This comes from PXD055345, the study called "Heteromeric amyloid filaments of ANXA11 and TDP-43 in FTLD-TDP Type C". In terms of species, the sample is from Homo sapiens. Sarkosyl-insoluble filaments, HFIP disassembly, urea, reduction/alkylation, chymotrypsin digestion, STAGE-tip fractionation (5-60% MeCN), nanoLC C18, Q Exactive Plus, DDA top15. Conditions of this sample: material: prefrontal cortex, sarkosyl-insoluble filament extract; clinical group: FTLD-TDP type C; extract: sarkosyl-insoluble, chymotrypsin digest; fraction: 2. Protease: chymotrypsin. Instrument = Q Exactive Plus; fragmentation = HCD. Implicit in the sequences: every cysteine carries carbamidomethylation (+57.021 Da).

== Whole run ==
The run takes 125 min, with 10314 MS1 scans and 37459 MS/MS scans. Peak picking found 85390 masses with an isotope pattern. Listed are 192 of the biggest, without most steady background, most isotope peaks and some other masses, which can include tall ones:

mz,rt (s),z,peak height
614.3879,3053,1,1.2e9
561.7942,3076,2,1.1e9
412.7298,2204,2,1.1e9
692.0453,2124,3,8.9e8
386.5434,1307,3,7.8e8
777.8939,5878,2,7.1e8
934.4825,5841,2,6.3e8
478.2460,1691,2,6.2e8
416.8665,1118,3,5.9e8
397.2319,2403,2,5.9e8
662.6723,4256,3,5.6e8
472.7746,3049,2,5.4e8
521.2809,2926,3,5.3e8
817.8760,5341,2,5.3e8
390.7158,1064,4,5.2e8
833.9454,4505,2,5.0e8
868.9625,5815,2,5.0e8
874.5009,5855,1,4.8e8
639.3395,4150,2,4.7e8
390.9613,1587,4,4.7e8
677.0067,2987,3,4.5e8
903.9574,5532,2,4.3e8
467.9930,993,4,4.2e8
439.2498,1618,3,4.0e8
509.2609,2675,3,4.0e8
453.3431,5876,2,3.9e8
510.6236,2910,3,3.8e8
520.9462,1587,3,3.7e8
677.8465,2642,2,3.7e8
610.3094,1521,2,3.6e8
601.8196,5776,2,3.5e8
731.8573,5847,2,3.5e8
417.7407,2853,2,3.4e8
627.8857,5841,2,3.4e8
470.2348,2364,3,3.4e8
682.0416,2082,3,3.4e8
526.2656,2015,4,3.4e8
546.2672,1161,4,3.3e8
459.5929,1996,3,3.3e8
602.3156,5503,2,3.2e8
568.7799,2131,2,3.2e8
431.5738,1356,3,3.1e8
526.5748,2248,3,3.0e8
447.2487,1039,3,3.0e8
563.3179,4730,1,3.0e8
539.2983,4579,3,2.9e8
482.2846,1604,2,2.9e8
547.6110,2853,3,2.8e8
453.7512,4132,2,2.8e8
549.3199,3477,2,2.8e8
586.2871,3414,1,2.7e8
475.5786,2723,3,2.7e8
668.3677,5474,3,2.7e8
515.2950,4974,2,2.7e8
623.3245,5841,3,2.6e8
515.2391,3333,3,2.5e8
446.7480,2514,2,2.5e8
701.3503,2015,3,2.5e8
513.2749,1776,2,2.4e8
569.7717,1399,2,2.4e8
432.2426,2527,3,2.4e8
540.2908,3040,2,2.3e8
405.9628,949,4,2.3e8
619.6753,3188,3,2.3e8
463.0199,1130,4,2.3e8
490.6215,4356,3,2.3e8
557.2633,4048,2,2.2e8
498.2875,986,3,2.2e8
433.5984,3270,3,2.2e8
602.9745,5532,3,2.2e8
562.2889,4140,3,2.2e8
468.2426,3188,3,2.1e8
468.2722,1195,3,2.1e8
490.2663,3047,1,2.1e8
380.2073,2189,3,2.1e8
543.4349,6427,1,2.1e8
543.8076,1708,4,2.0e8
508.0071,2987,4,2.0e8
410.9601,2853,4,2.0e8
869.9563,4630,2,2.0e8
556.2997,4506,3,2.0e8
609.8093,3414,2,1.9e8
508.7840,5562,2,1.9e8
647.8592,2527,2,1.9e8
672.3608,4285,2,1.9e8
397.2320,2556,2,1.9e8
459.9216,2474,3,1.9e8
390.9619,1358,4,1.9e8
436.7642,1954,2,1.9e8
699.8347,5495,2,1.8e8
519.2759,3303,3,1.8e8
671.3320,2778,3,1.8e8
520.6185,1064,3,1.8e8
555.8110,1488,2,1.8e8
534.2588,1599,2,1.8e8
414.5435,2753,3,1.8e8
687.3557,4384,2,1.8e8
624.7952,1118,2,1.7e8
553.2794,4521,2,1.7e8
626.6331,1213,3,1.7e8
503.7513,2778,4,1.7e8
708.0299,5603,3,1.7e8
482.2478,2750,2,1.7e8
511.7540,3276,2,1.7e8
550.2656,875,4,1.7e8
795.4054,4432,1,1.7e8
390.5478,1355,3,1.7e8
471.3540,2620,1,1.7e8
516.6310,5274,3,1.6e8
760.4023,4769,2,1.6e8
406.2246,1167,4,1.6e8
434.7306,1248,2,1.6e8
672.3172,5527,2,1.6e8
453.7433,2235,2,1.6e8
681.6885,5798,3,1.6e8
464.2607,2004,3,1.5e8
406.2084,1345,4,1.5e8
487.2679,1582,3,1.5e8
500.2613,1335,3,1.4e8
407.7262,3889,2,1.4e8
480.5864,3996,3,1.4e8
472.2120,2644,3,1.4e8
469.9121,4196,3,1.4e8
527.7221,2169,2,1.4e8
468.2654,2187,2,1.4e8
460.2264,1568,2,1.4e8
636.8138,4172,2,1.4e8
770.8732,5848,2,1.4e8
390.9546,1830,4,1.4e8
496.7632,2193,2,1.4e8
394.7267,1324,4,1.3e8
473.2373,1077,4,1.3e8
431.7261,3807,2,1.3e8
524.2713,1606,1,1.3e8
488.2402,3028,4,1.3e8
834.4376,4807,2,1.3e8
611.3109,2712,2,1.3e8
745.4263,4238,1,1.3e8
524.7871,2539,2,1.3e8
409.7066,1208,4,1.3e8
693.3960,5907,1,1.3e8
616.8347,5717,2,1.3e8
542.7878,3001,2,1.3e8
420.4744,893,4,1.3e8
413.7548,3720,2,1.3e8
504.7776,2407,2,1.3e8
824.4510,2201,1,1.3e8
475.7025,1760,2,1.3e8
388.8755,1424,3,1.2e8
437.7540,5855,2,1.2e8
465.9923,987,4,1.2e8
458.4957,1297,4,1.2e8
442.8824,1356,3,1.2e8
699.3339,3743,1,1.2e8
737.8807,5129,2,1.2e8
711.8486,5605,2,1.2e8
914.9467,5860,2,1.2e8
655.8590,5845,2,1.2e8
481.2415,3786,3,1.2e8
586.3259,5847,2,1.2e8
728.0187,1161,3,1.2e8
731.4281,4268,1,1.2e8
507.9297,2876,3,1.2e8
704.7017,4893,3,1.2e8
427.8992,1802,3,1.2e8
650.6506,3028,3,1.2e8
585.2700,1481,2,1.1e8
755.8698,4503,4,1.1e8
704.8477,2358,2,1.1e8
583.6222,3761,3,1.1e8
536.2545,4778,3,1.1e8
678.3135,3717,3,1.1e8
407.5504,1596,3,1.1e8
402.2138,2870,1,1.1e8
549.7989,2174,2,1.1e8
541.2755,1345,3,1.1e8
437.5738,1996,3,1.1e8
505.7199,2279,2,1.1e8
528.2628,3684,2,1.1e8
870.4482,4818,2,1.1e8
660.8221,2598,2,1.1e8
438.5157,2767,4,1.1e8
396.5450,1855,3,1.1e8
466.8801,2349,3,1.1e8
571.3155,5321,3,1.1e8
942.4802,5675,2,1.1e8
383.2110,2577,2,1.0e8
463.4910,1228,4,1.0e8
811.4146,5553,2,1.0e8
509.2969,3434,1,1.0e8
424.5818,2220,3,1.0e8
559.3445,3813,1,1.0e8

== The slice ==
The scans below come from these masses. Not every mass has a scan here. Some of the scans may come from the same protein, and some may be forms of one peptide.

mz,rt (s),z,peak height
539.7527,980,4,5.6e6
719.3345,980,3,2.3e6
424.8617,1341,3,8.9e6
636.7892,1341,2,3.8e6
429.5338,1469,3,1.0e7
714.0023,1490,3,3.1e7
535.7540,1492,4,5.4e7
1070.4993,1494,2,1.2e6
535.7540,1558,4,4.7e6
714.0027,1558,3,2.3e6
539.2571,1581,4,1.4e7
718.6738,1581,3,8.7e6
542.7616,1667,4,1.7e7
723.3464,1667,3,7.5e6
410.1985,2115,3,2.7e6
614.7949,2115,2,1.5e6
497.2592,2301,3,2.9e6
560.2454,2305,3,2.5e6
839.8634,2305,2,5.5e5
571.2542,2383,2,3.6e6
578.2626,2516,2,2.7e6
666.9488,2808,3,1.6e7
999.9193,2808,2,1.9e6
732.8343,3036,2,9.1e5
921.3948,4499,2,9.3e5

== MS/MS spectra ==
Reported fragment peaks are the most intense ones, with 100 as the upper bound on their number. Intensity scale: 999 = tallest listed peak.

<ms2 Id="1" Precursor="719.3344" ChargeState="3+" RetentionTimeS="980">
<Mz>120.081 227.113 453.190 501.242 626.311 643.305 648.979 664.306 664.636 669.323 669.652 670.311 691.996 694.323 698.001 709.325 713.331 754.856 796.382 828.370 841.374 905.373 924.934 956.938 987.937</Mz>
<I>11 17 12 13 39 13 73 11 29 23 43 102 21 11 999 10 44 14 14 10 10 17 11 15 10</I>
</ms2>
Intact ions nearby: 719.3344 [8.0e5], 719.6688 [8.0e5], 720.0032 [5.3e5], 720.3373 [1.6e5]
Matched peaks: 694.32 y7, 626.31 y12^2, 754.86 y14^2 +QE, 828.37 y15^2 +M[Oxidation], 956.94 y17^2 +QE, 501.24 b4, 905.37 b7 +M[Oxidation]QE, 453.19 b7^2, 796.38 y15-CH4SO^2, 227.11 b2-NH3, 841.37 b7-CH4SO, 698.00 parent-CH4SO^3, 713.33 parent-H2O^3, 120.08 imm F
Possible sequences:
#1 SRQEM[Oxidation]QEVQSSRSGRGGNF (probable, 90%)
Protein: Heterogeneous nuclear ribonucleoproteins A2/B1 (HNRNPA2B1, P22626)

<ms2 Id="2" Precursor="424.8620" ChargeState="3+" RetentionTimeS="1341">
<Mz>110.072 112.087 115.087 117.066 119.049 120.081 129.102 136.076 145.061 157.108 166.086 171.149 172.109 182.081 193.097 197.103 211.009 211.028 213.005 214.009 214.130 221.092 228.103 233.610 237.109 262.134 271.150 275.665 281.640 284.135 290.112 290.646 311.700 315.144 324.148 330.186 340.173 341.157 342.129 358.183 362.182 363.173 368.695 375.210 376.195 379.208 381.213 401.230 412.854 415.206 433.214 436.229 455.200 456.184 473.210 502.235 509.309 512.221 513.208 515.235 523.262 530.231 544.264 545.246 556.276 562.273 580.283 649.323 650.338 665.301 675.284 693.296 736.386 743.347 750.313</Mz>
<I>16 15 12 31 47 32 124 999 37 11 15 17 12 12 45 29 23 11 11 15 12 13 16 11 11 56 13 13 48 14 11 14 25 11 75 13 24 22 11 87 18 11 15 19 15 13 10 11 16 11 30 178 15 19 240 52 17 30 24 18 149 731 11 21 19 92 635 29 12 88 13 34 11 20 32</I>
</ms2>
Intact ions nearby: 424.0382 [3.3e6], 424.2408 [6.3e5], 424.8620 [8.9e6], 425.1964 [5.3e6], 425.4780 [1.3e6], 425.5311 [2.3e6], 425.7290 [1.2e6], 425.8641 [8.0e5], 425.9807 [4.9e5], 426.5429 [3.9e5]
Matched peaks: 166.09 y1 +F, 379.21 y3 +RG, 436.23 y4 +G, 523.26 y5 +S, 262.13 y5^2, 580.28 y6 +G, 290.65 y6^2, 743.35 y7 +Y, 214.13 b2 +RG, 271.15 b3 +G, 358.18 b4 +S, 473.21 b5 +D, 237.11 b5^2, 530.23 b6 +G, 693.30 b7 +Y, 750.31 b8 +G, 362.18 y3-NH3, 562.27 y6-H2O, 281.64 y6-H2O^2, 363.17 y7-H2O^2, 197.10 b2-NH3, 340.17 b4-H2O, 341.16 b4-NH3, 455.20 b5-H2O, 456.18 b5-NH3, 228.10 b5-H2O^2, 512.22 b6-H2O, 513.21 b6-NH3, 675.28 b7-H2O, 545.25 b12-H2O^2, 330.19 a4, 502.24 a6, 665.30 a7, 117.07 int. GS-CO, 145.06 int. GS, 193.10 int. GY-CO, 221.09 int. GY, 112.09 imm R-NH3, 120.08 imm F, 136.08 imm Y
Possible sequences:
#1 RGGSDGYGSGRGF (secure, 99%)
Protein: Heterogeneous nuclear ribonucleoproteins A2/B1 (HNRNPA2B1, P22626)

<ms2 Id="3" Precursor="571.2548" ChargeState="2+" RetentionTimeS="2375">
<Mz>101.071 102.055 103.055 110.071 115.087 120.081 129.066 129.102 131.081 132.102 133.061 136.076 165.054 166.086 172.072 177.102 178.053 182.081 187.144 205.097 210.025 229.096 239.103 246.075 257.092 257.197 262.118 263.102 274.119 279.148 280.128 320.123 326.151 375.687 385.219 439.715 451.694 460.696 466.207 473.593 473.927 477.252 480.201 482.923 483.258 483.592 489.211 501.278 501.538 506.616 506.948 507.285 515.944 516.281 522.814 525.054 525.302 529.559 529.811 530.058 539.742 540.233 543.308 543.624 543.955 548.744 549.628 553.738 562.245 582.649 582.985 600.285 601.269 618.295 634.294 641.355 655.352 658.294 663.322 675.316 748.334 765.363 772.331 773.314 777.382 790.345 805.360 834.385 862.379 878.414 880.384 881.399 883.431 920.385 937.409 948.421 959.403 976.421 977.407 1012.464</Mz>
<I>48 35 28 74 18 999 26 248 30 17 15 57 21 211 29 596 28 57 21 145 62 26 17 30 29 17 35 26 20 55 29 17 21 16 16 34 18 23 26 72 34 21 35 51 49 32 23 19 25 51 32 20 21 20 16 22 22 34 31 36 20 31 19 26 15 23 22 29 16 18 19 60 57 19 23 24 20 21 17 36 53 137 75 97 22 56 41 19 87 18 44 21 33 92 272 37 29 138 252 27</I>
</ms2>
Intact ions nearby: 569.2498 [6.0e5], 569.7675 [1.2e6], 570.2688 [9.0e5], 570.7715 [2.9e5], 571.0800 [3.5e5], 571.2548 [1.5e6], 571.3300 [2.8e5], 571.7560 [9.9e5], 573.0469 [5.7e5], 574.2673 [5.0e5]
Matched peaks: 166.09 y1 +F, 280.13 y2 +N, 765.36 y8, 880.38 y9 +D, 937.41 y10 +G, 205.10 b2 +GF, 262.12 b3 +G, 634.29 b6 +DSR[Methyl], 748.33 b8 +GG, 805.36 b9 +G, 862.38 b10 +G, 976.42 b11 +N, 263.10 y2-NH3, 320.12 y3-NH3, 920.39 y10-NH3, 460.70 y10-NH3^2, 959.40 b11-NH3, 480.20 b11-NH3^2, 177.10 a2, 834.39 a10, 948.42 a11, 562.25 parent-H2O^2, 172.07 int. GN, 120.08 imm F
Possible sequences:
#1 GFGDSR[Methyl]GGGGNF (probable, 85%)
Protein: Heterogeneous nuclear ribonucleoproteins A2/B1 (HNRNPA2B1, P22626)

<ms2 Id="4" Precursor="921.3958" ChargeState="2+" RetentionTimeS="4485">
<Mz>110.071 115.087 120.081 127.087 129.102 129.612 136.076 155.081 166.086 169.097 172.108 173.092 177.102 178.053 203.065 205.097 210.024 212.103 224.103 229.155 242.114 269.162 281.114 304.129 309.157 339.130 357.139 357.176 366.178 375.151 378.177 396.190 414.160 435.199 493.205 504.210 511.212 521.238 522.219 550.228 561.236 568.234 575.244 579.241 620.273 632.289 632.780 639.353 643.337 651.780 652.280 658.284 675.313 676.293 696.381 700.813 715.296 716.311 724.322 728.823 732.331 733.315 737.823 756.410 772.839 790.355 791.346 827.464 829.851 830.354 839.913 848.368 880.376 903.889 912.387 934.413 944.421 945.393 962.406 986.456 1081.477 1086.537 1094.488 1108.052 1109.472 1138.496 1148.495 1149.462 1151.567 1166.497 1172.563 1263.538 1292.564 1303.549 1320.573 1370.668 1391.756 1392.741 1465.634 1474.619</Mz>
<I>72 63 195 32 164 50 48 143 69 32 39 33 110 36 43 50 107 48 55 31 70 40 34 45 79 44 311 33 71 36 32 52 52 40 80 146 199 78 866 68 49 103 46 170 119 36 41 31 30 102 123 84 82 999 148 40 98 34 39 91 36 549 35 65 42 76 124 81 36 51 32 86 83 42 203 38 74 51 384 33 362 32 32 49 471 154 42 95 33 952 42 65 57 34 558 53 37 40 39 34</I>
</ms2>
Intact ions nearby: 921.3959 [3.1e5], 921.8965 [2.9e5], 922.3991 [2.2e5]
Against scan 3, the neutral mass is about 700.28 Da heavier. Recurring here: scan 3's b2 and y1. Shifted by that mass: scan 3's b3 to 962.41 (b11 here), y8 to 1465.63 (y16 here).
Matched peaks: 166.09 y1 +F, 281.11 y2 +N[Deamidated], 522.22 y5 +PGS, 579.24 y6 +G, 676.29 y7 +P, 733.32 y8 +G, 880.38 y9 +F, 1465.63 y16, 205.10 b2 +GF, 620.27 b6, 791.35 b9 +GGG, 848.37 b10 +G, 962.41 b11 +N, 1109.47 b12 +F, 1166.50 b13 +G, 1263.54 b14 +P, 632.29 b14^2, 1320.57 b15 +G, 1474.62 b17 +PG, 737.82 b17^2, 504.21 y5-H2O, 561.24 y6-H2O, 658.28 y7-H2O, 715.30 y8-H2O, 724.32 y16-H2O^2, 716.31 b8-H2O, 830.35 b10-H2O, 945.39 b11-NH3, 1148.50 b13-H2O, 1149.46 b13-NH3, 575.24 b13-NH3^2, 1303.55 b15-NH3, 651.78 b15-H2O^2, 652.28 b15-NH3^2, 700.81 b16-NH3^2, 728.82 b17-H2O^2, 772.84 b18-NH3^2, 829.85 b19-H2O^2, 177.10 a2, 934.41 a11, 1081.48 a12, 1138.50 a13, 912.39 parent-H2O^2, 127.09 int. GP-CO, 155.08 int. GP, 203.07 int. DS, 212.10 int. GPG, 224.10 int. PGS-H2O, 242.11 int. PGS, 309.16 int. GPGP, 357.14 int. PGSN[Deamidated], 396.19 int. PGPGS, 511.21 int. PGPGSN[Deamidated], 120.08 imm F
Possible sequences:
#1 GFGDSRGGGGNFGPGPGSN[Deamidated]F (secure, 98%)
Protein: Heterogeneous nuclear ribonucleoproteins A2/B1 (HNRNPA2B1, P22626)

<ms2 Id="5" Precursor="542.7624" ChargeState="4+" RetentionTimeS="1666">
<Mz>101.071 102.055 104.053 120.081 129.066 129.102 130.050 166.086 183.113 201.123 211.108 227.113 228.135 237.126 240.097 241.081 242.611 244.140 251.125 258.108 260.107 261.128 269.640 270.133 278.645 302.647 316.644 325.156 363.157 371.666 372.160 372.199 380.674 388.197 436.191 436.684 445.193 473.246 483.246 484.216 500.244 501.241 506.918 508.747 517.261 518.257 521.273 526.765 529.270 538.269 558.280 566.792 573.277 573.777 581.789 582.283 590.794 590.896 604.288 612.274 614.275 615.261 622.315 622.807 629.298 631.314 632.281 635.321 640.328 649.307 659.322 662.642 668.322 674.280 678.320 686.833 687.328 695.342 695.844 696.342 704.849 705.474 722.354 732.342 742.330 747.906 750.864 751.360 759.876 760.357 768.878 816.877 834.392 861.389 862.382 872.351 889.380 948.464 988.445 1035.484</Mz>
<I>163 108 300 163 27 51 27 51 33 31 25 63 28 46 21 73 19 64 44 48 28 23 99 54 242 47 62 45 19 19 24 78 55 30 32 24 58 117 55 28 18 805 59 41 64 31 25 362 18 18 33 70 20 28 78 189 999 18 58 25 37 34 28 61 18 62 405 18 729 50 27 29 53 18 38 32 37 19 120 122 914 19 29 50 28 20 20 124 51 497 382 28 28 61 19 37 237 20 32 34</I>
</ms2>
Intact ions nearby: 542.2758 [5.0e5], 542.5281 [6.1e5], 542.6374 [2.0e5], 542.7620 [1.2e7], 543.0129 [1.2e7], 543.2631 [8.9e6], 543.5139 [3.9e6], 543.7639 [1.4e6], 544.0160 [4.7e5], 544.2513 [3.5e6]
Matched peaks: 166.09 y1 +F, 635.32 y6, 722.35 y7 +S, 483.25 y9^2 +SR, 526.77 y10^2 +S, 590.79 y11^2 +Q, 640.33 y12^2 +V, 704.85 y13^2 +E, 768.88 y14^2 +Q, 834.39 y15^2 +M, 244.14 b2 +SR, 372.20 b3 +Q, 501.24 b4 +E, 251.13 b4^2, 632.28 b5 +M, 316.64 b5^2, 380.67 b6^2 +Q, 889.38 b7 +E, 445.19 b7^2, 988.45 b8 +V, 668.32 b18^3, 948.46 y9-NH3, 1035.48 y10-NH3, 518.26 y10-NH3^2, 581.79 y11-H2O^2, 582.28 y11-NH3^2, 695.84 y13-H2O^2, 696.34 y13-NH3^2, 759.88 y14-H2O^2, 760.36 y14-NH3^2, 227.11 b2-NH3, 484.22 b4-NH3, 242.61 b4-NH3^2, 614.28 b5-H2O, 615.26 b5-NH3, 742.33 b6-H2O, 371.67 b6-H2O^2, 372.16 b6-NH3^2, 872.35 b7-NH3, 436.19 b7-H2O^2, 436.68 b7-NH3^2, 473.25 a4, 604.29 a5, 861.39 a7, 228.14 int. VQ, 240.10 int. QE-H2O, 258.11 int. QE, 260.11 int. MQ, 101.07 imm Q, 102.06 imm E, 104.05 imm M, 120.08 imm F
Possible sequences:
#1 SRQEMQEVQSSRSGR[Dimethyl]GGNF (favoured, 80%)
Protein: Heterogeneous nuclear ribonucleoproteins A2/B1 (HNRNPA2B1, P22626), if the peptide is right

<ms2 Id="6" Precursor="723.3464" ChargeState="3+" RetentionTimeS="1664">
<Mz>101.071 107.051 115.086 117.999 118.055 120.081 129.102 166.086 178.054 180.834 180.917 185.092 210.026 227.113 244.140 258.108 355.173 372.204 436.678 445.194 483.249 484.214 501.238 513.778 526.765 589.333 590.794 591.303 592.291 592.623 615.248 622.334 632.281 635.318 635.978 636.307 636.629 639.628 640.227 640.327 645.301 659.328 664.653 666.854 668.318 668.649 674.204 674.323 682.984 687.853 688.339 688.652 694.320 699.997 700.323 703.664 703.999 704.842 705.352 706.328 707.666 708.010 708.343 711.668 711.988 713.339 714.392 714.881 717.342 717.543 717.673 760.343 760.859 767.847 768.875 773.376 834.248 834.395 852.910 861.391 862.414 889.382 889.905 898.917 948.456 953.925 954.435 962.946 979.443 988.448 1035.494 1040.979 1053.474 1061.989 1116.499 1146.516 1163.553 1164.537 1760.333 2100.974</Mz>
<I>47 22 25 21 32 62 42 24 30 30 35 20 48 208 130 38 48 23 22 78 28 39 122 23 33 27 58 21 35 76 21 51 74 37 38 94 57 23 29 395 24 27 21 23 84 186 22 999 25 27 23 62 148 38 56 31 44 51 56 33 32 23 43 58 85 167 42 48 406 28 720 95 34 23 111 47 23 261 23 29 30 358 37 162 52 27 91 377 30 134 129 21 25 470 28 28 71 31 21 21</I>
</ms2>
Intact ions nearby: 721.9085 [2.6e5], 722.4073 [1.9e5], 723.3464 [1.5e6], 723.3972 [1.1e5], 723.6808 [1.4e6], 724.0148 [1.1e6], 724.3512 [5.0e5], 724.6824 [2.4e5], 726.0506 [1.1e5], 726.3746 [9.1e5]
Against scan 1, this peptide measures about 12.04 Da heavier. The peaks in common include scan 1's b4 and y7. Shifted by that mass, divided by the ion's charge: scan 1's y15^2 to 834.40, y17^2 to 962.95.
Matched peaks: 166.09 y1 +F, 694.32 y7, 483.25 y9^2 +SR[Dimethyl], 526.77 y10^2 +S, 590.79 y11^2 +Q, 640.33 y12^2 +V, 704.84 y13^2 +E, 768.88 y14^2 +Q, 834.40 y15^2 +M, 898.92 y16^2 +E, 962.95 y17^2 +Q, 244.14 b2 +SR, 501.24 b4 +QE, 632.28 b5 +M, 760.34 b6 +Q, 889.38 b7 +E, 445.19 b7^2, 988.45 b8 +V, 1116.50 b9 +Q, 948.46 y9-NH3, 1035.49 y10-NH3, 1163.55 y11-NH3, 889.91 y16-H2O^2, 954.44 y17-NH3^2, 227.11 b2-NH3, 355.17 b3-NH3, 484.21 b4-NH3, 615.25 b5-NH3, 436.68 b7-NH3^2, 861.39 a7, 717.34 parent-H2O^3, 717.67 parent-NH3^3, 258.11 int. QE, 101.07 imm Q, 120.08 imm F
Possible sequences:
#1 SRQEMQEVQSSR[Dimethyl]SGRGGNF (favoured, 75%)
#2 SRQEMQEVQSSRSGR[Dimethyl]GGNF (outside chance, 10%)
The peaks do not settle the modification site.
Protein: Heterogeneous nuclear ribonucleoproteins A2/B1 (HNRNPA2B1, P22626)

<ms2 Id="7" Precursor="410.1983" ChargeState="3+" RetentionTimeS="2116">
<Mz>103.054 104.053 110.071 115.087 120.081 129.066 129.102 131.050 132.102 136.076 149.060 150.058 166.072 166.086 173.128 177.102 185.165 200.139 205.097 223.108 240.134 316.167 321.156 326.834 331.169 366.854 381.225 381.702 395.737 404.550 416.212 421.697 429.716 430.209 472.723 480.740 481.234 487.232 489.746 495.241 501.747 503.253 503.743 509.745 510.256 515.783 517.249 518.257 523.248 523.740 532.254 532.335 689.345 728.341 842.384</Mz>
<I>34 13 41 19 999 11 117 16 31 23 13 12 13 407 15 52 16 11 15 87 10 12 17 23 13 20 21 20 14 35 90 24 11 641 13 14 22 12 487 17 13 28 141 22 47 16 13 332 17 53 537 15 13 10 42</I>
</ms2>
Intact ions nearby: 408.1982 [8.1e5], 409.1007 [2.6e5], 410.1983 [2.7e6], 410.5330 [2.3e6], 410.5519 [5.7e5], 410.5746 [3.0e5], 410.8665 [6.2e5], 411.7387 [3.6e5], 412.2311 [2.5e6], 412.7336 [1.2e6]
Matched peaks: 166.09 y1 +F, 223.11 y2 +G, 331.17 b3 +SSR, 316.17 b6^2 +SGR, 430.21 b9^2 +GGN, 503.74 b10^2 +F, 532.25 b11^2 +G, 205.10 y2-H2O, 728.34 b8-NH3, 842.38 b9-NH3, 421.70 b9-NH3^2, 523.25 b11-H2O^2, 523.74 b11-NH3^2, 120.08 imm F
Possible sequences:
#1 SSRSGRGGNFGF (probable, 90%)
Protein: Heterogeneous nuclear ribonucleoproteins A2/B1 (HNRNPA2B1, P22626)

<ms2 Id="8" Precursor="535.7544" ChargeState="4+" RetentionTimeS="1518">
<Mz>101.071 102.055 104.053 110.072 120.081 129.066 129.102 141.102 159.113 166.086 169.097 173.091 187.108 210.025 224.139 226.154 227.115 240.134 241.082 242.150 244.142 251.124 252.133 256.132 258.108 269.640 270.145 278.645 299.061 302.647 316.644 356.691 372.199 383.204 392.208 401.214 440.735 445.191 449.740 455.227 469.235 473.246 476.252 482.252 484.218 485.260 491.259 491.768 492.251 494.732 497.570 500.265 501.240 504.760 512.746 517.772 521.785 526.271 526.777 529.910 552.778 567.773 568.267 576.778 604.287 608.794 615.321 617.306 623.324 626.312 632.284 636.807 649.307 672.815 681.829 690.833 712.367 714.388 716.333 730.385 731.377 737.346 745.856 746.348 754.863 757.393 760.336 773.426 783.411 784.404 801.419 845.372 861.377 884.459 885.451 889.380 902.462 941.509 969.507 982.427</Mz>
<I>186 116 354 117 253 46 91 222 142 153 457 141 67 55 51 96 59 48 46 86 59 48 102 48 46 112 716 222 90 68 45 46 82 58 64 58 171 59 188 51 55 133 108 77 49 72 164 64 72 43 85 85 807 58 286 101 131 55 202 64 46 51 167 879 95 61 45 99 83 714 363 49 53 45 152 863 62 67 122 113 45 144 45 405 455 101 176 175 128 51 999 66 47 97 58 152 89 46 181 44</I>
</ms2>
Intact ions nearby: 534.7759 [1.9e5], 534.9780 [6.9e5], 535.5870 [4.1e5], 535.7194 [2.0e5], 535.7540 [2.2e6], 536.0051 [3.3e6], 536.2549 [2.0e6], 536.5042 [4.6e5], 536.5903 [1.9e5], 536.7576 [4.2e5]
Relative to scan 1, the neutral mass is about 15.99 Da lighter. Shared peaks include scan 1's b4, y12^2 and y14^2. Moved by the same mass, divided by the ion's charge: that scan's b7 to 889.38, b7^2 to 445.19.
Matched peaks: 166.09 y1 +F, 469.24 y9^2, 512.75 y10^2 +S, 576.78 y11^2 +Q, 626.31 y12^2 +V, 690.83 y13^2 +E, 754.86 y14^2 +Q, 244.14 b2 +SR, 372.20 b3 +Q, 501.24 b4 +E, 251.12 b4^2, 632.28 b5 +M, 316.64 b5^2, 760.34 b6 +Q, 889.38 b7 +E, 445.19 b7^2, 494.73 b8^2 +V, 567.77 y11-H2O^2, 568.27 y11-NH3^2, 617.31 y12-H2O^2, 681.83 y13-H2O^2, 745.86 y14-H2O^2, 746.35 y14-NH3^2, 227.12 b2-NH3, 484.22 b4-NH3, 473.25 a4, 604.29 a5, 258.11 int. QE, 101.07 imm Q, 102.06 imm E, 104.05 imm M, 120.08 imm F
Possible sequences:
#1 SRQEMQEVQSSRSGRGGNF (secure, 99%)
Protein: Heterogeneous nuclear ribonucleoproteins A2/B1 (HNRNPA2B1, P22626)

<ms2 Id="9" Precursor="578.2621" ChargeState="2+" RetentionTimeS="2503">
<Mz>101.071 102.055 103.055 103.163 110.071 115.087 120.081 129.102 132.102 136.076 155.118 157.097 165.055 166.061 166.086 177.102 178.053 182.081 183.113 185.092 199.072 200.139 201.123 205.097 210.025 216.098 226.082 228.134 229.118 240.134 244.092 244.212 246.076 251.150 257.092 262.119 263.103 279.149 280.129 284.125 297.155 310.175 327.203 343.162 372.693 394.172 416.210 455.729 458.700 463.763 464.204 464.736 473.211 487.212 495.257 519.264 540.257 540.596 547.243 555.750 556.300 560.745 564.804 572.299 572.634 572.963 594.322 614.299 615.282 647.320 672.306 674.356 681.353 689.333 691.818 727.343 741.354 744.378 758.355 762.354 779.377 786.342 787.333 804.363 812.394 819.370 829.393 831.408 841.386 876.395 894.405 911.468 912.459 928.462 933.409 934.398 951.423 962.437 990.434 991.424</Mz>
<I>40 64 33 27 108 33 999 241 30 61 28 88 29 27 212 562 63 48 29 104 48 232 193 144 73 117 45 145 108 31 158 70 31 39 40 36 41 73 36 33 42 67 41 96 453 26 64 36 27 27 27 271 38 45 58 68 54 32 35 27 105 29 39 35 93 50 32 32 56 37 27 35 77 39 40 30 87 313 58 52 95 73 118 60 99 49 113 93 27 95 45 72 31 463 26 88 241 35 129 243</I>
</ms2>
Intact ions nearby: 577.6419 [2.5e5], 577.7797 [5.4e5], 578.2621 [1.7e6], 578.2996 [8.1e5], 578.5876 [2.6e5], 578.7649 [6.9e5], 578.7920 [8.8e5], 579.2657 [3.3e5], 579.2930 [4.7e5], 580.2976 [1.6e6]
Compared with scan 3, this peptide measures about 14.01 Da heavier. Shared peaks include that scan's b2, b3, y1 and y2. Shifted by that mass: that scan's b8 to 762.35, b9 to 819.37, b10 to 876.40, b11 to 990.43, y8 to 779.38.
Matched peaks: 166.09 y1 +F, 280.13 y2 +N, 394.17 y4 +GG, 779.38 y8, 894.41 y9 +D, 951.42 y10 +G, 205.10 b2 +GF, 262.12 b3 +G, 762.35 b8, 819.37 b9 +G, 876.40 b10 +G, 990.43 b11 +N, 263.10 y2-NH3, 933.41 y10-H2O, 934.40 y10-NH3, 487.21 b11-NH3^2, 177.10 a2, 962.44 a11, 120.08 imm F
Possible sequences:
#1 GFGDSR[Dimethyl]GGGGNF (probable, 85%)
Protein: Heterogeneous nuclear ribonucleoproteins A2/B1 (HNRNPA2B1, P22626)

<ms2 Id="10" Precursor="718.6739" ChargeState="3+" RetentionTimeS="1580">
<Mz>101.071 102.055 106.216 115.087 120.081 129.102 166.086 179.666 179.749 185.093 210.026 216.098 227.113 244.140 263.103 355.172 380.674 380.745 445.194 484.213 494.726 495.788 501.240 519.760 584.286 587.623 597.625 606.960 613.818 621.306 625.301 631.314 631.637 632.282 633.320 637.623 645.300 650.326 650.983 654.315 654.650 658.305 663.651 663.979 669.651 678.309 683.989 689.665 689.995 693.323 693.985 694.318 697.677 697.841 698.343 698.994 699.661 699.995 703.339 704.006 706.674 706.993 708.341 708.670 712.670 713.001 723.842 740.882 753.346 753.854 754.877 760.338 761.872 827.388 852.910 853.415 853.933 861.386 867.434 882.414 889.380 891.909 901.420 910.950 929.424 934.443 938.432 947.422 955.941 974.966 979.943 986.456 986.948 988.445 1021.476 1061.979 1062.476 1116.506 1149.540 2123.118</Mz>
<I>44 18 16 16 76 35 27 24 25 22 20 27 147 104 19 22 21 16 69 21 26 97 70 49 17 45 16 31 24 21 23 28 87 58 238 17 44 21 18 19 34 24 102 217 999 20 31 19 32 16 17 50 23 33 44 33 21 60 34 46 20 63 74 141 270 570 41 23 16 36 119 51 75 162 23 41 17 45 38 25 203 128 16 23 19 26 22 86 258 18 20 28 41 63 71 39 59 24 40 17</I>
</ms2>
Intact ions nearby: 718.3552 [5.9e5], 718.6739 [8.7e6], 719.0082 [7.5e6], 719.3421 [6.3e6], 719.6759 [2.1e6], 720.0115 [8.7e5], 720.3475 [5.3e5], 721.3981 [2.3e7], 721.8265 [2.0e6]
Relative to scan 8, the neutral mass is about 14.01 Da heavier. Shared peaks include that scan's b2, b4, b5, b6, b7, b7^2, b8^2 and y1. Shifted by that mass, divided by the ion's charge: that scan's y10^2 to 519.76, y12^2 to 633.32, y13^2 to 697.84, y14^2 to 761.87.
Matched peaks: 166.09 y1 +F, 621.31 y6, 708.34 y7 +S, 519.76 y10^2 +SSR, 633.32 y12^2 +VQ, 697.84 y13^2 +E, 761.87 y14^2 +Q, 827.39 y15^2 +M, 891.91 y16^2 +E, 955.94 y17^2 +Q, 689.67 y18^3 +R, 244.14 b2 +SR, 501.24 b4 +QE, 632.28 b5 +M, 760.34 b6 +Q, 380.67 b6^2, 889.38 b7 +E, 445.19 b7^2, 988.45 b8 +V, 494.73 b8^2, 1116.51 b9 +Q, 723.84 b12^2 +SSR, 263.10 y2-NH3, 934.44 y9-NH3, 1021.48 y10-NH3, 1149.54 y11-NH3, 947.42 y17-NH3^2, 227.11 b2-NH3, 355.17 b3-NH3, 484.21 b4-NH3, 929.42 b17-NH3^2, 986.46 b18-NH3^2, 861.39 a7, 712.67 parent-H2O^3, 713.00 parent-NH3^3, 216.10 int. QS, 101.07 imm Q, 102.06 imm E, 120.08 imm F, 690.00 y18^3+i, 698.34 y13^2+i
Possible sequences:
#1 SRQEMQEVQSSRSGR[Methyl]GGNF (probable, 85%)
Protein: Heterogeneous nuclear ribonucleoproteins A2/B1 (HNRNPA2B1, P22626)

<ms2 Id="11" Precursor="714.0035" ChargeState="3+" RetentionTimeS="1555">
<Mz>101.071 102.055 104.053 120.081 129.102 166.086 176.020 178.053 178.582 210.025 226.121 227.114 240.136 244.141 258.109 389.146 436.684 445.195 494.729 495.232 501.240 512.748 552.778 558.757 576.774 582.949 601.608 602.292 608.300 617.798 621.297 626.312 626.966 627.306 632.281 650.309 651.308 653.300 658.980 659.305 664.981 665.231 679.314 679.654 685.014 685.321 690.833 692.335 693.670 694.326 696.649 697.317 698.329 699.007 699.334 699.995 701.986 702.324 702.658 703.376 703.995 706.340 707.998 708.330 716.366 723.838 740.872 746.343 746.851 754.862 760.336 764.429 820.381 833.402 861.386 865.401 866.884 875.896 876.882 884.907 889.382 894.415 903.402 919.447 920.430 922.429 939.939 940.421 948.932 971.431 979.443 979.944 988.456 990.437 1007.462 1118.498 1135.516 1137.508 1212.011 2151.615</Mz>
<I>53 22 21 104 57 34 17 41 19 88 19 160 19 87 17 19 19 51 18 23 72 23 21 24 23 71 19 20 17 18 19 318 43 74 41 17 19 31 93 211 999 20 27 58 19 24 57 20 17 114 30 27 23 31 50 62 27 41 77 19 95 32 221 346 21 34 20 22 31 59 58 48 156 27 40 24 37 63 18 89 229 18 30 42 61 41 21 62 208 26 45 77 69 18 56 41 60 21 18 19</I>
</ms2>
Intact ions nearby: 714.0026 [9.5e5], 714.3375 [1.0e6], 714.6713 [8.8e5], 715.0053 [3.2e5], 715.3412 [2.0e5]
Same neutral mass as scan 8, in a different charge state. Shared peaks include that scan's b7^2, b8^2, y1, y10^2, y11^2, y12^2, y13^2 and y14^2.
Matched peaks: 166.09 y1 +F, 694.33 y7, 512.75 y10^2 +SSR, 576.77 y11^2 +Q, 626.31 y12^2 +V, 690.83 y13^2 +E, 754.86 y14^2 +Q, 820.38 y15^2 +M, 884.91 y16^2 +E, 948.93 y17^2 +Q, 244.14 b2 +SR, 501.24 b4 +QE, 632.28 b5 +M, 760.34 b6 +Q, 889.38 b7 +E, 445.20 b7^2, 988.46 b8 +V, 494.73 b8^2, 558.76 b9^2 +Q, 723.84 b12^2 +SSR, 833.40 y8-NH3, 919.45 y9-H2O, 920.43 y9-NH3, 1007.46 y10-NH3, 1135.52 y11-NH3, 617.80 y12-NH3^2, 746.34 y14-NH3^2, 875.90 y16-H2O^2, 940.42 y17-NH3^2, 227.11 b2-NH3, 436.68 b7-NH3^2, 971.43 b8-NH3, 865.40 b15-NH3^2, 922.43 b17-NH3^2, 979.44 b18-NH3^2, 861.39 a7, 708.00 parent-H2O^3, 708.33 parent-NH3^3, 258.11 int. QE, 389.15 int. QEM, 101.07 imm Q, 102.06 imm E, 104.05 imm M, 120.08 imm F, 746.85 y14-NH3^2+i, 979.94 b18-NH3^2+i
Possible sequences:
#1 SRQEMQEVQSSRSGRGGNF (secure, 99%)
Protein: Heterogeneous nuclear ribonucleoproteins A2/B1 (HNRNPA2B1, P22626)

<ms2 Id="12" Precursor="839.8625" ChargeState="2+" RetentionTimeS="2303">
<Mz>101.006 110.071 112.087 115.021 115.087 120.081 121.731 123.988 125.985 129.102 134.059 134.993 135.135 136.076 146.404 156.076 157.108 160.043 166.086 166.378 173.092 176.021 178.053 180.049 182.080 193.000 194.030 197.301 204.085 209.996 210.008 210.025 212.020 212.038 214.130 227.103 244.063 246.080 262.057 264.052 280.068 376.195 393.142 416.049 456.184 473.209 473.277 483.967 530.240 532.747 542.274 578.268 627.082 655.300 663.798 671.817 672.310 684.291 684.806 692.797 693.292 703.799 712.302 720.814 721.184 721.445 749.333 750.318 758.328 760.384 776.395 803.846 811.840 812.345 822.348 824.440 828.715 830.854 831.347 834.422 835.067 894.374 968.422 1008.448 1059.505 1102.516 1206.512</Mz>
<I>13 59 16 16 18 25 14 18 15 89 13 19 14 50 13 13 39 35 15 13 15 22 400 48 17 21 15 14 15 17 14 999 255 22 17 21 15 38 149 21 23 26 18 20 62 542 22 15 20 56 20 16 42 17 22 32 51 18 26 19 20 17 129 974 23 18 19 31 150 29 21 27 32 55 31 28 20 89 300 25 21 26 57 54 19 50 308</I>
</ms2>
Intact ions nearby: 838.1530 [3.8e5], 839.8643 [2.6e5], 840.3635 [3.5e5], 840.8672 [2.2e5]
Compared with scan 2, this peptide measures about 406.15 Da heavier. Recurring here: scan 2's b2, b5, b6, b7 and b8.
Matched peaks: 182.08 y1 +Y, 1206.51 y12, 214.13 b2 +RG, 473.21 b5 +GSD, 530.24 b6 +G, 693.29 b7 +Y, 750.32 b8 +G, 894.37 b10 +SG, 532.75 b11^2 +R[Methyl], 720.81 b15^2, 749.33 b16^2 +G, 393.14 y4-H2O, 968.42 y10-H2O, 456.18 b5-NH3, 712.30 b15-NH3^2, 830.85 parent-H2O^2, 831.35 parent-NH3^2, 112.09 imm R-NH3, 120.08 imm F, 136.08 imm Y
Possible sequences:
#1 RGGSDGYGSGR[Methyl]GFGDGY (probable, 90%)
Protein: Heterogeneous nuclear ribonucleoproteins A2/B1 (HNRNPA2B1, P22626)

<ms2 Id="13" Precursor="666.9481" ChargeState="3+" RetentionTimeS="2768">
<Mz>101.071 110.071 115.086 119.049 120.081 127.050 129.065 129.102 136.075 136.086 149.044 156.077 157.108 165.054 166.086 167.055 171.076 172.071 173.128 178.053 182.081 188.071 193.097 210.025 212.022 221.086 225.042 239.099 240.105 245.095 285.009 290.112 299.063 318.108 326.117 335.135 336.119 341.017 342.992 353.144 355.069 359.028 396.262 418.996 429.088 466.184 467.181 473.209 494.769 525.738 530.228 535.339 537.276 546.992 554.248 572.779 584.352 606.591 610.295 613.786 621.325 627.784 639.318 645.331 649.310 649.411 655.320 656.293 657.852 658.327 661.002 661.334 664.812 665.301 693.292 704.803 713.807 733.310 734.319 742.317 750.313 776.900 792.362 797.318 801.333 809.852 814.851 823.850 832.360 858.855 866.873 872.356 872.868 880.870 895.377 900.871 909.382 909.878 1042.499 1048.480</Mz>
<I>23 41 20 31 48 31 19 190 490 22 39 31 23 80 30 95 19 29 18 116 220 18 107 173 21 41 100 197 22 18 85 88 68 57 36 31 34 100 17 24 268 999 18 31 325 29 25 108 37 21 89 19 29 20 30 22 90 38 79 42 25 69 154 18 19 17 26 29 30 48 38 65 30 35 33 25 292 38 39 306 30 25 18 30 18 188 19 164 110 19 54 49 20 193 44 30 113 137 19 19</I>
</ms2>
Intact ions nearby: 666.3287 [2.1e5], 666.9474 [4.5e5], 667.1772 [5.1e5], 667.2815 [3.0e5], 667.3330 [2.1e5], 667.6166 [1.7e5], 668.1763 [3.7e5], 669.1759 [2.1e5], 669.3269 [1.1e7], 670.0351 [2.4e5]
Against scan 2, the neutral mass is about 726.26 Da heavier. Recurring here: scan 2's b5, b6, b7 and b8.
Matched peaks: 182.08 y1 +Y, 239.10 y2 +G, 353.14 y3 +N, 473.21 b5, 530.23 b6 +G, 693.29 b7 +Y, 750.31 b8 +G, 525.74 b11^2 +SGR, 554.25 b12^2 +G, 627.78 b13^2 +F, 656.29 b14^2 +G, 713.81 b15^2 +D, 742.32 b16^2 +G, 823.85 b17^2 +Y, 880.87 b18^2 +N, 909.38 b19^2 +G, 335.14 y3-H2O, 336.12 y3-NH3, 704.80 b15-H2O^2, 733.31 b16-H2O^2, 814.85 b17-H2O^2, 872.36 b18-NH3^2, 900.87 b19-NH3^2, 665.30 a7, 120.08 imm F, 136.08 imm Y, 909.88 b19^2+i
Possible sequences:
#1 RGGSDGYGSGRGFGDGYNGY (secure, 99%)
Protein: Heterogeneous nuclear ribonucleoproteins A2/B1 (HNRNPA2B1, P22626)

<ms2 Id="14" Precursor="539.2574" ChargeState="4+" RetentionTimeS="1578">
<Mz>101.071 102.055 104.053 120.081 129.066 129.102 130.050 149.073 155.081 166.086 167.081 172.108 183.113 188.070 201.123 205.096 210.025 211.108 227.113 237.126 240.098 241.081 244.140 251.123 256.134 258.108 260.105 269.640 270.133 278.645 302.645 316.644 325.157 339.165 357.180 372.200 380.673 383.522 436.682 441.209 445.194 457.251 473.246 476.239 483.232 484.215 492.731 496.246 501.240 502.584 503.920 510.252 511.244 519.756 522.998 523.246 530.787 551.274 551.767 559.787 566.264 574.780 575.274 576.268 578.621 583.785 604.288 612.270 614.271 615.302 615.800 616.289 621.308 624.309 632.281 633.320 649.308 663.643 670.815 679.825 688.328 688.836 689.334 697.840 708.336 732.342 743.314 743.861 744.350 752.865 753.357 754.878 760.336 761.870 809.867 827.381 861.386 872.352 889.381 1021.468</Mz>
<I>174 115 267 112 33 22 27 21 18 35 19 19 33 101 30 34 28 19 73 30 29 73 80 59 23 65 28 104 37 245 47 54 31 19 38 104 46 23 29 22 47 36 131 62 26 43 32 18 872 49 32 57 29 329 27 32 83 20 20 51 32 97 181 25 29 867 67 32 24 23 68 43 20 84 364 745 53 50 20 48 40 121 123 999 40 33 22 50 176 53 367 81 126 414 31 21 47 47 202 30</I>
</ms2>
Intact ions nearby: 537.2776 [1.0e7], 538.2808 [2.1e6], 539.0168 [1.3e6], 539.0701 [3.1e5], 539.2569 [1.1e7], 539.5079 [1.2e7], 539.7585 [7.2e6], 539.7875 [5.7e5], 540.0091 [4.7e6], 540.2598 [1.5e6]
Same neutral mass as scan 10, in a different charge state and at about the same time. The peaks in common include that scan's b7^2, y1, y6, y7, y10^2, y12^2, y13^2 and y14^2.
Matched peaks: 166.09 y1 +F, 621.31 y6, 708.34 y7 +S, 476.24 y9^2 +SR, 519.76 y10^2 +S, 583.79 y11^2 +Q, 633.32 y12^2 +V, 697.84 y13^2 +E, 761.87 y14^2 +Q, 244.14 b2 +SR, 372.20 b3 +Q, 501.24 b4 +E, 251.12 b4^2, 632.28 b5 +M, 316.64 b5^2, 760.34 b6 +Q, 380.67 b6^2, 889.38 b7 +E, 445.19 b7^2, 663.64 b18^3, 604.29 y6-NH3, 302.65 y6-NH3^2, 511.24 y10-NH3^2, 574.78 y11-H2O^2, 575.27 y11-NH3^2, 624.31 y12-H2O^2, 688.84 y13-H2O^2, 689.33 y13-NH3^2, 752.87 y14-H2O^2, 753.36 y14-NH3^2, 227.11 b2-NH3, 483.23 b4-H2O, 484.22 b4-NH3, 614.27 b5-H2O, 743.31 b6-NH3, 872.35 b7-NH3, 436.68 b7-NH3^2, 473.25 a4, 732.34 a6, 861.39 a7, 240.10 int. QE-H2O, 258.11 int. QE, 260.11 int. MQ, 101.07 imm Q, 102.06 imm E, 104.05 imm M, 120.08 imm F
Possible sequences:
#1 SRQEMQEVQSSRSGR[Methyl]GGNF (favoured, 80%)
Protein: Heterogeneous nuclear ribonucleoproteins A2/B1 (HNRNPA2B1, P22626), if the peptide is right

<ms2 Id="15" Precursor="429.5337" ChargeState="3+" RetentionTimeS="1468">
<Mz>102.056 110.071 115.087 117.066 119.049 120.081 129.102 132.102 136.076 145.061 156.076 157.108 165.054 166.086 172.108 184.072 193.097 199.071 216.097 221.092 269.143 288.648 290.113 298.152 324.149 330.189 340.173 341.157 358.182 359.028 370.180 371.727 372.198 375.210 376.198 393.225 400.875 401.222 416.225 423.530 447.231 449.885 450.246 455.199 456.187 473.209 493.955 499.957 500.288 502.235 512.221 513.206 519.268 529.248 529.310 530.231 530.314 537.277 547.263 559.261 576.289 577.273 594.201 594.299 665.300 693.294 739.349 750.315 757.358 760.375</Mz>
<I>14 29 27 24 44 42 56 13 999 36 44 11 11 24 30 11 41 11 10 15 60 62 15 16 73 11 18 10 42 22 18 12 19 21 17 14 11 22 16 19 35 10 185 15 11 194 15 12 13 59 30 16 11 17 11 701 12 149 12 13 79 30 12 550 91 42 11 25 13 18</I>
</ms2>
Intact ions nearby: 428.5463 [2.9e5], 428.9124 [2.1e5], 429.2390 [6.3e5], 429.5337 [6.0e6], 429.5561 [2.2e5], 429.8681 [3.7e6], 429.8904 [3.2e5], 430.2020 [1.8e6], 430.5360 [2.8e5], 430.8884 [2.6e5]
Compared with scan 2, this peptide measures about 14.02 Da heavier. Recurring here: scan 2's b4, b5, b6, b7, b8 and y1. Shifted by that mass, divided by the ion's charge: that scan's y3 to 393.23, y4 to 450.25, y5 to 537.28, y5^2 to 269.14, y6 to 594.30.
Matched peaks: 166.09 y1 +F, 393.23 y3 +R[Methyl]G, 450.25 y4 +G, 537.28 y5 +S, 269.14 y5^2, 594.30 y6 +G, 757.36 y7 +Y, 358.18 b4, 473.21 b5 +D, 530.23 b6 +G, 693.29 b7 +Y, 750.32 b8 +G, 376.20 y3-NH3, 519.27 y5-H2O, 576.29 y6-H2O, 577.27 y6-NH3, 288.65 y6-H2O^2, 739.35 y7-H2O, 370.18 y7-H2O^2, 340.17 b4-H2O, 341.16 b4-NH3, 455.20 b5-H2O, 456.19 b5-NH3, 512.22 b6-H2O, 513.21 b6-NH3, 330.19 a4, 502.24 a6, 665.30 a7, 423.53 parent-H2O^3, 117.07 int. GS-CO, 145.06 int. GS, 193.10 int. GY-CO, 221.09 int. GY, 372.20 int. GSGR[Methyl], 120.08 imm F, 136.08 imm Y
Possible sequences:
#1 RGGSDGYGSGR[Methyl]GF (probable, 85%)
Protein: Heterogeneous nuclear ribonucleoproteins A2/B1 (HNRNPA2B1, P22626)

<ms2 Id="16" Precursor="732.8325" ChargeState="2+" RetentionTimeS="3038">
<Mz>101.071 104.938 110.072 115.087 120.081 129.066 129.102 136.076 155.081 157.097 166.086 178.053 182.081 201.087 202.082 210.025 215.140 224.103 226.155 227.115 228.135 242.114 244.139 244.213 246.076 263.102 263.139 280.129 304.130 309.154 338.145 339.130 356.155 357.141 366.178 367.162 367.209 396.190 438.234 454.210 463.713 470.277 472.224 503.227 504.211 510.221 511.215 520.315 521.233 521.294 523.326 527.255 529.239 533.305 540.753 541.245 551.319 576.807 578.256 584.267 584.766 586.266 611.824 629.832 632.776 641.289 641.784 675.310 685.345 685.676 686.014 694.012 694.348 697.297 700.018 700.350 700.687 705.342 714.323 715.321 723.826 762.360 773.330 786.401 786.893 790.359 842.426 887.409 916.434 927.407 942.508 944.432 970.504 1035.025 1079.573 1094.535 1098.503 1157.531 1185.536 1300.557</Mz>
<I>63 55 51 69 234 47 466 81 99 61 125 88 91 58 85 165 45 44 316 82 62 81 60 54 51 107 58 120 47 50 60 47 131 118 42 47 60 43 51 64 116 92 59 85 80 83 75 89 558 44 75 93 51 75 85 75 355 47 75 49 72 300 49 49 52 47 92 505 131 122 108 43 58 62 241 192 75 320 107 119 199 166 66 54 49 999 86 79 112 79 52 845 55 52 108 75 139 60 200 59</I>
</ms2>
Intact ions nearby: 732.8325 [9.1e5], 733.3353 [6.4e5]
Matched peaks: 166.09 y1 +F, 280.13 y2 +N, 367.16 y3 +S, 521.23 y5 +PG, 578.26 y6 +G, 675.31 y7 +P, 244.14 b2 +SR, 472.22 b6, 586.27 b7 +N, 790.36 b9 +FG, 887.41 b10 +P, 944.43 b11 +G, 1098.50 b13 +PG, 1185.54 b14 +S, 263.10 y2-NH3, 503.23 y5-H2O, 504.21 y5-NH3, 714.32 y8-H2O, 227.12 b2-NH3, 454.21 b6-H2O, 715.32 b8-H2O, 773.33 b9-NH3, 927.41 b11-NH3, 463.71 b11-H2O^2, 540.75 b13-H2O^2, 541.25 b13-NH3^2, 584.27 b14-H2O^2, 584.77 b14-NH3^2, 641.29 b15-H2O^2, 641.78 b15-NH3^2, 762.36 a9, 916.43 a11, 723.83 parent-H2O^2, 155.08 int. GP, 202.08 int. SN, 224.10 int. PGS-H2O, 242.11 int. PGS, 309.15 int. GPGP, 356.16 int. PGSN, 120.08 imm F
Possible sequences:
#1 SRGGGGNFGPGPGSNF (secure, 99%)
Protein: Heterogeneous nuclear ribonucleoproteins A2/B1 (HNRNPA2B1, P22626)

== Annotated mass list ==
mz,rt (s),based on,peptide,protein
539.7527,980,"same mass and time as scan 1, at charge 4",SRQEM[Oxidation]QEVQSSRSGRGGNF,HNRNPA2B1
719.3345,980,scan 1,SRQEM[Oxidation]QEVQSSRSGRGGNF,HNRNPA2B1
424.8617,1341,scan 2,RGGSDGYGSGRGF,HNRNPA2B1
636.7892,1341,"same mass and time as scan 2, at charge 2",RGGSDGYGSGRGF,HNRNPA2B1
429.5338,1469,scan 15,RGGSDGYGSGR[Methyl]GF,HNRNPA2B1
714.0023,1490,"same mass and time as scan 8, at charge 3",SRQEMQEVQSSRSGRGGNF,HNRNPA2B1
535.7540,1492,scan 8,SRQEMQEVQSSRSGRGGNF,HNRNPA2B1
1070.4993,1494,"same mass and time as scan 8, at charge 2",SRQEMQEVQSSRSGRGGNF,HNRNPA2B1
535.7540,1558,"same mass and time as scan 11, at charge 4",SRQEMQEVQSSRSGRGGNF,HNRNPA2B1
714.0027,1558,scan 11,SRQEMQEVQSSRSGRGGNF,HNRNPA2B1
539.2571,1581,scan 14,SRQEMQEVQSSRSGR[Methyl]GGNF (uncertain),"HNRNPA2B1, if the peptide is right"
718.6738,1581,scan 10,SRQEMQEVQSSRSGR[Methyl]GGNF,HNRNPA2B1
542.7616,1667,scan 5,SRQEMQEVQSSRSGR[Dimethyl]GGNF (uncertain),"HNRNPA2B1, if the peptide is right"
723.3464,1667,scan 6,SRQEMQEVQSSR[Dimethyl]SGRGGNF (site uncertain),HNRNPA2B1
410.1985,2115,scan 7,SSRSGRGGNFGF,HNRNPA2B1
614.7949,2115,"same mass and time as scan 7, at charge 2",SSRSGRGGNFGF,HNRNPA2B1
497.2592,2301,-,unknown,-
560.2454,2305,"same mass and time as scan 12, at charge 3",RGGSDGYGSGR[Methyl]GFGDGY,HNRNPA2B1
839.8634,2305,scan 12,RGGSDGYGSGR[Methyl]GFGDGY,HNRNPA2B1
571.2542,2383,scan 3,GFGDSR[Methyl]GGGGNF,HNRNPA2B1
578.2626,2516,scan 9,GFGDSR[Dimethyl]GGGGNF,HNRNPA2B1
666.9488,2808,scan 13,RGGSDGYGSGRGFGDGYNGY,HNRNPA2B1
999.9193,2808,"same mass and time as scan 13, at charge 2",RGGSDGYGSGRGFGDGYNGY,HNRNPA2B1
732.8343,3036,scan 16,SRGGGGNFGPGPGSNF,HNRNPA2B1
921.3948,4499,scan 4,GFGDSRGGGGNFGPGPGSN[Deamidated]F,HNRNPA2B1

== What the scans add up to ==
- Scans 1, 2, 3, 4, 6, 7, 8, 9, 10, 11, 12, 13, 15 and 16: 8 peptides of Heterogeneous nuclear ribonucleoproteins A2/B1 (HNRNPA2B1, P22626). These scans cover residues 189-247 of its 353 residues. Scans 5 and 14 may belong here too.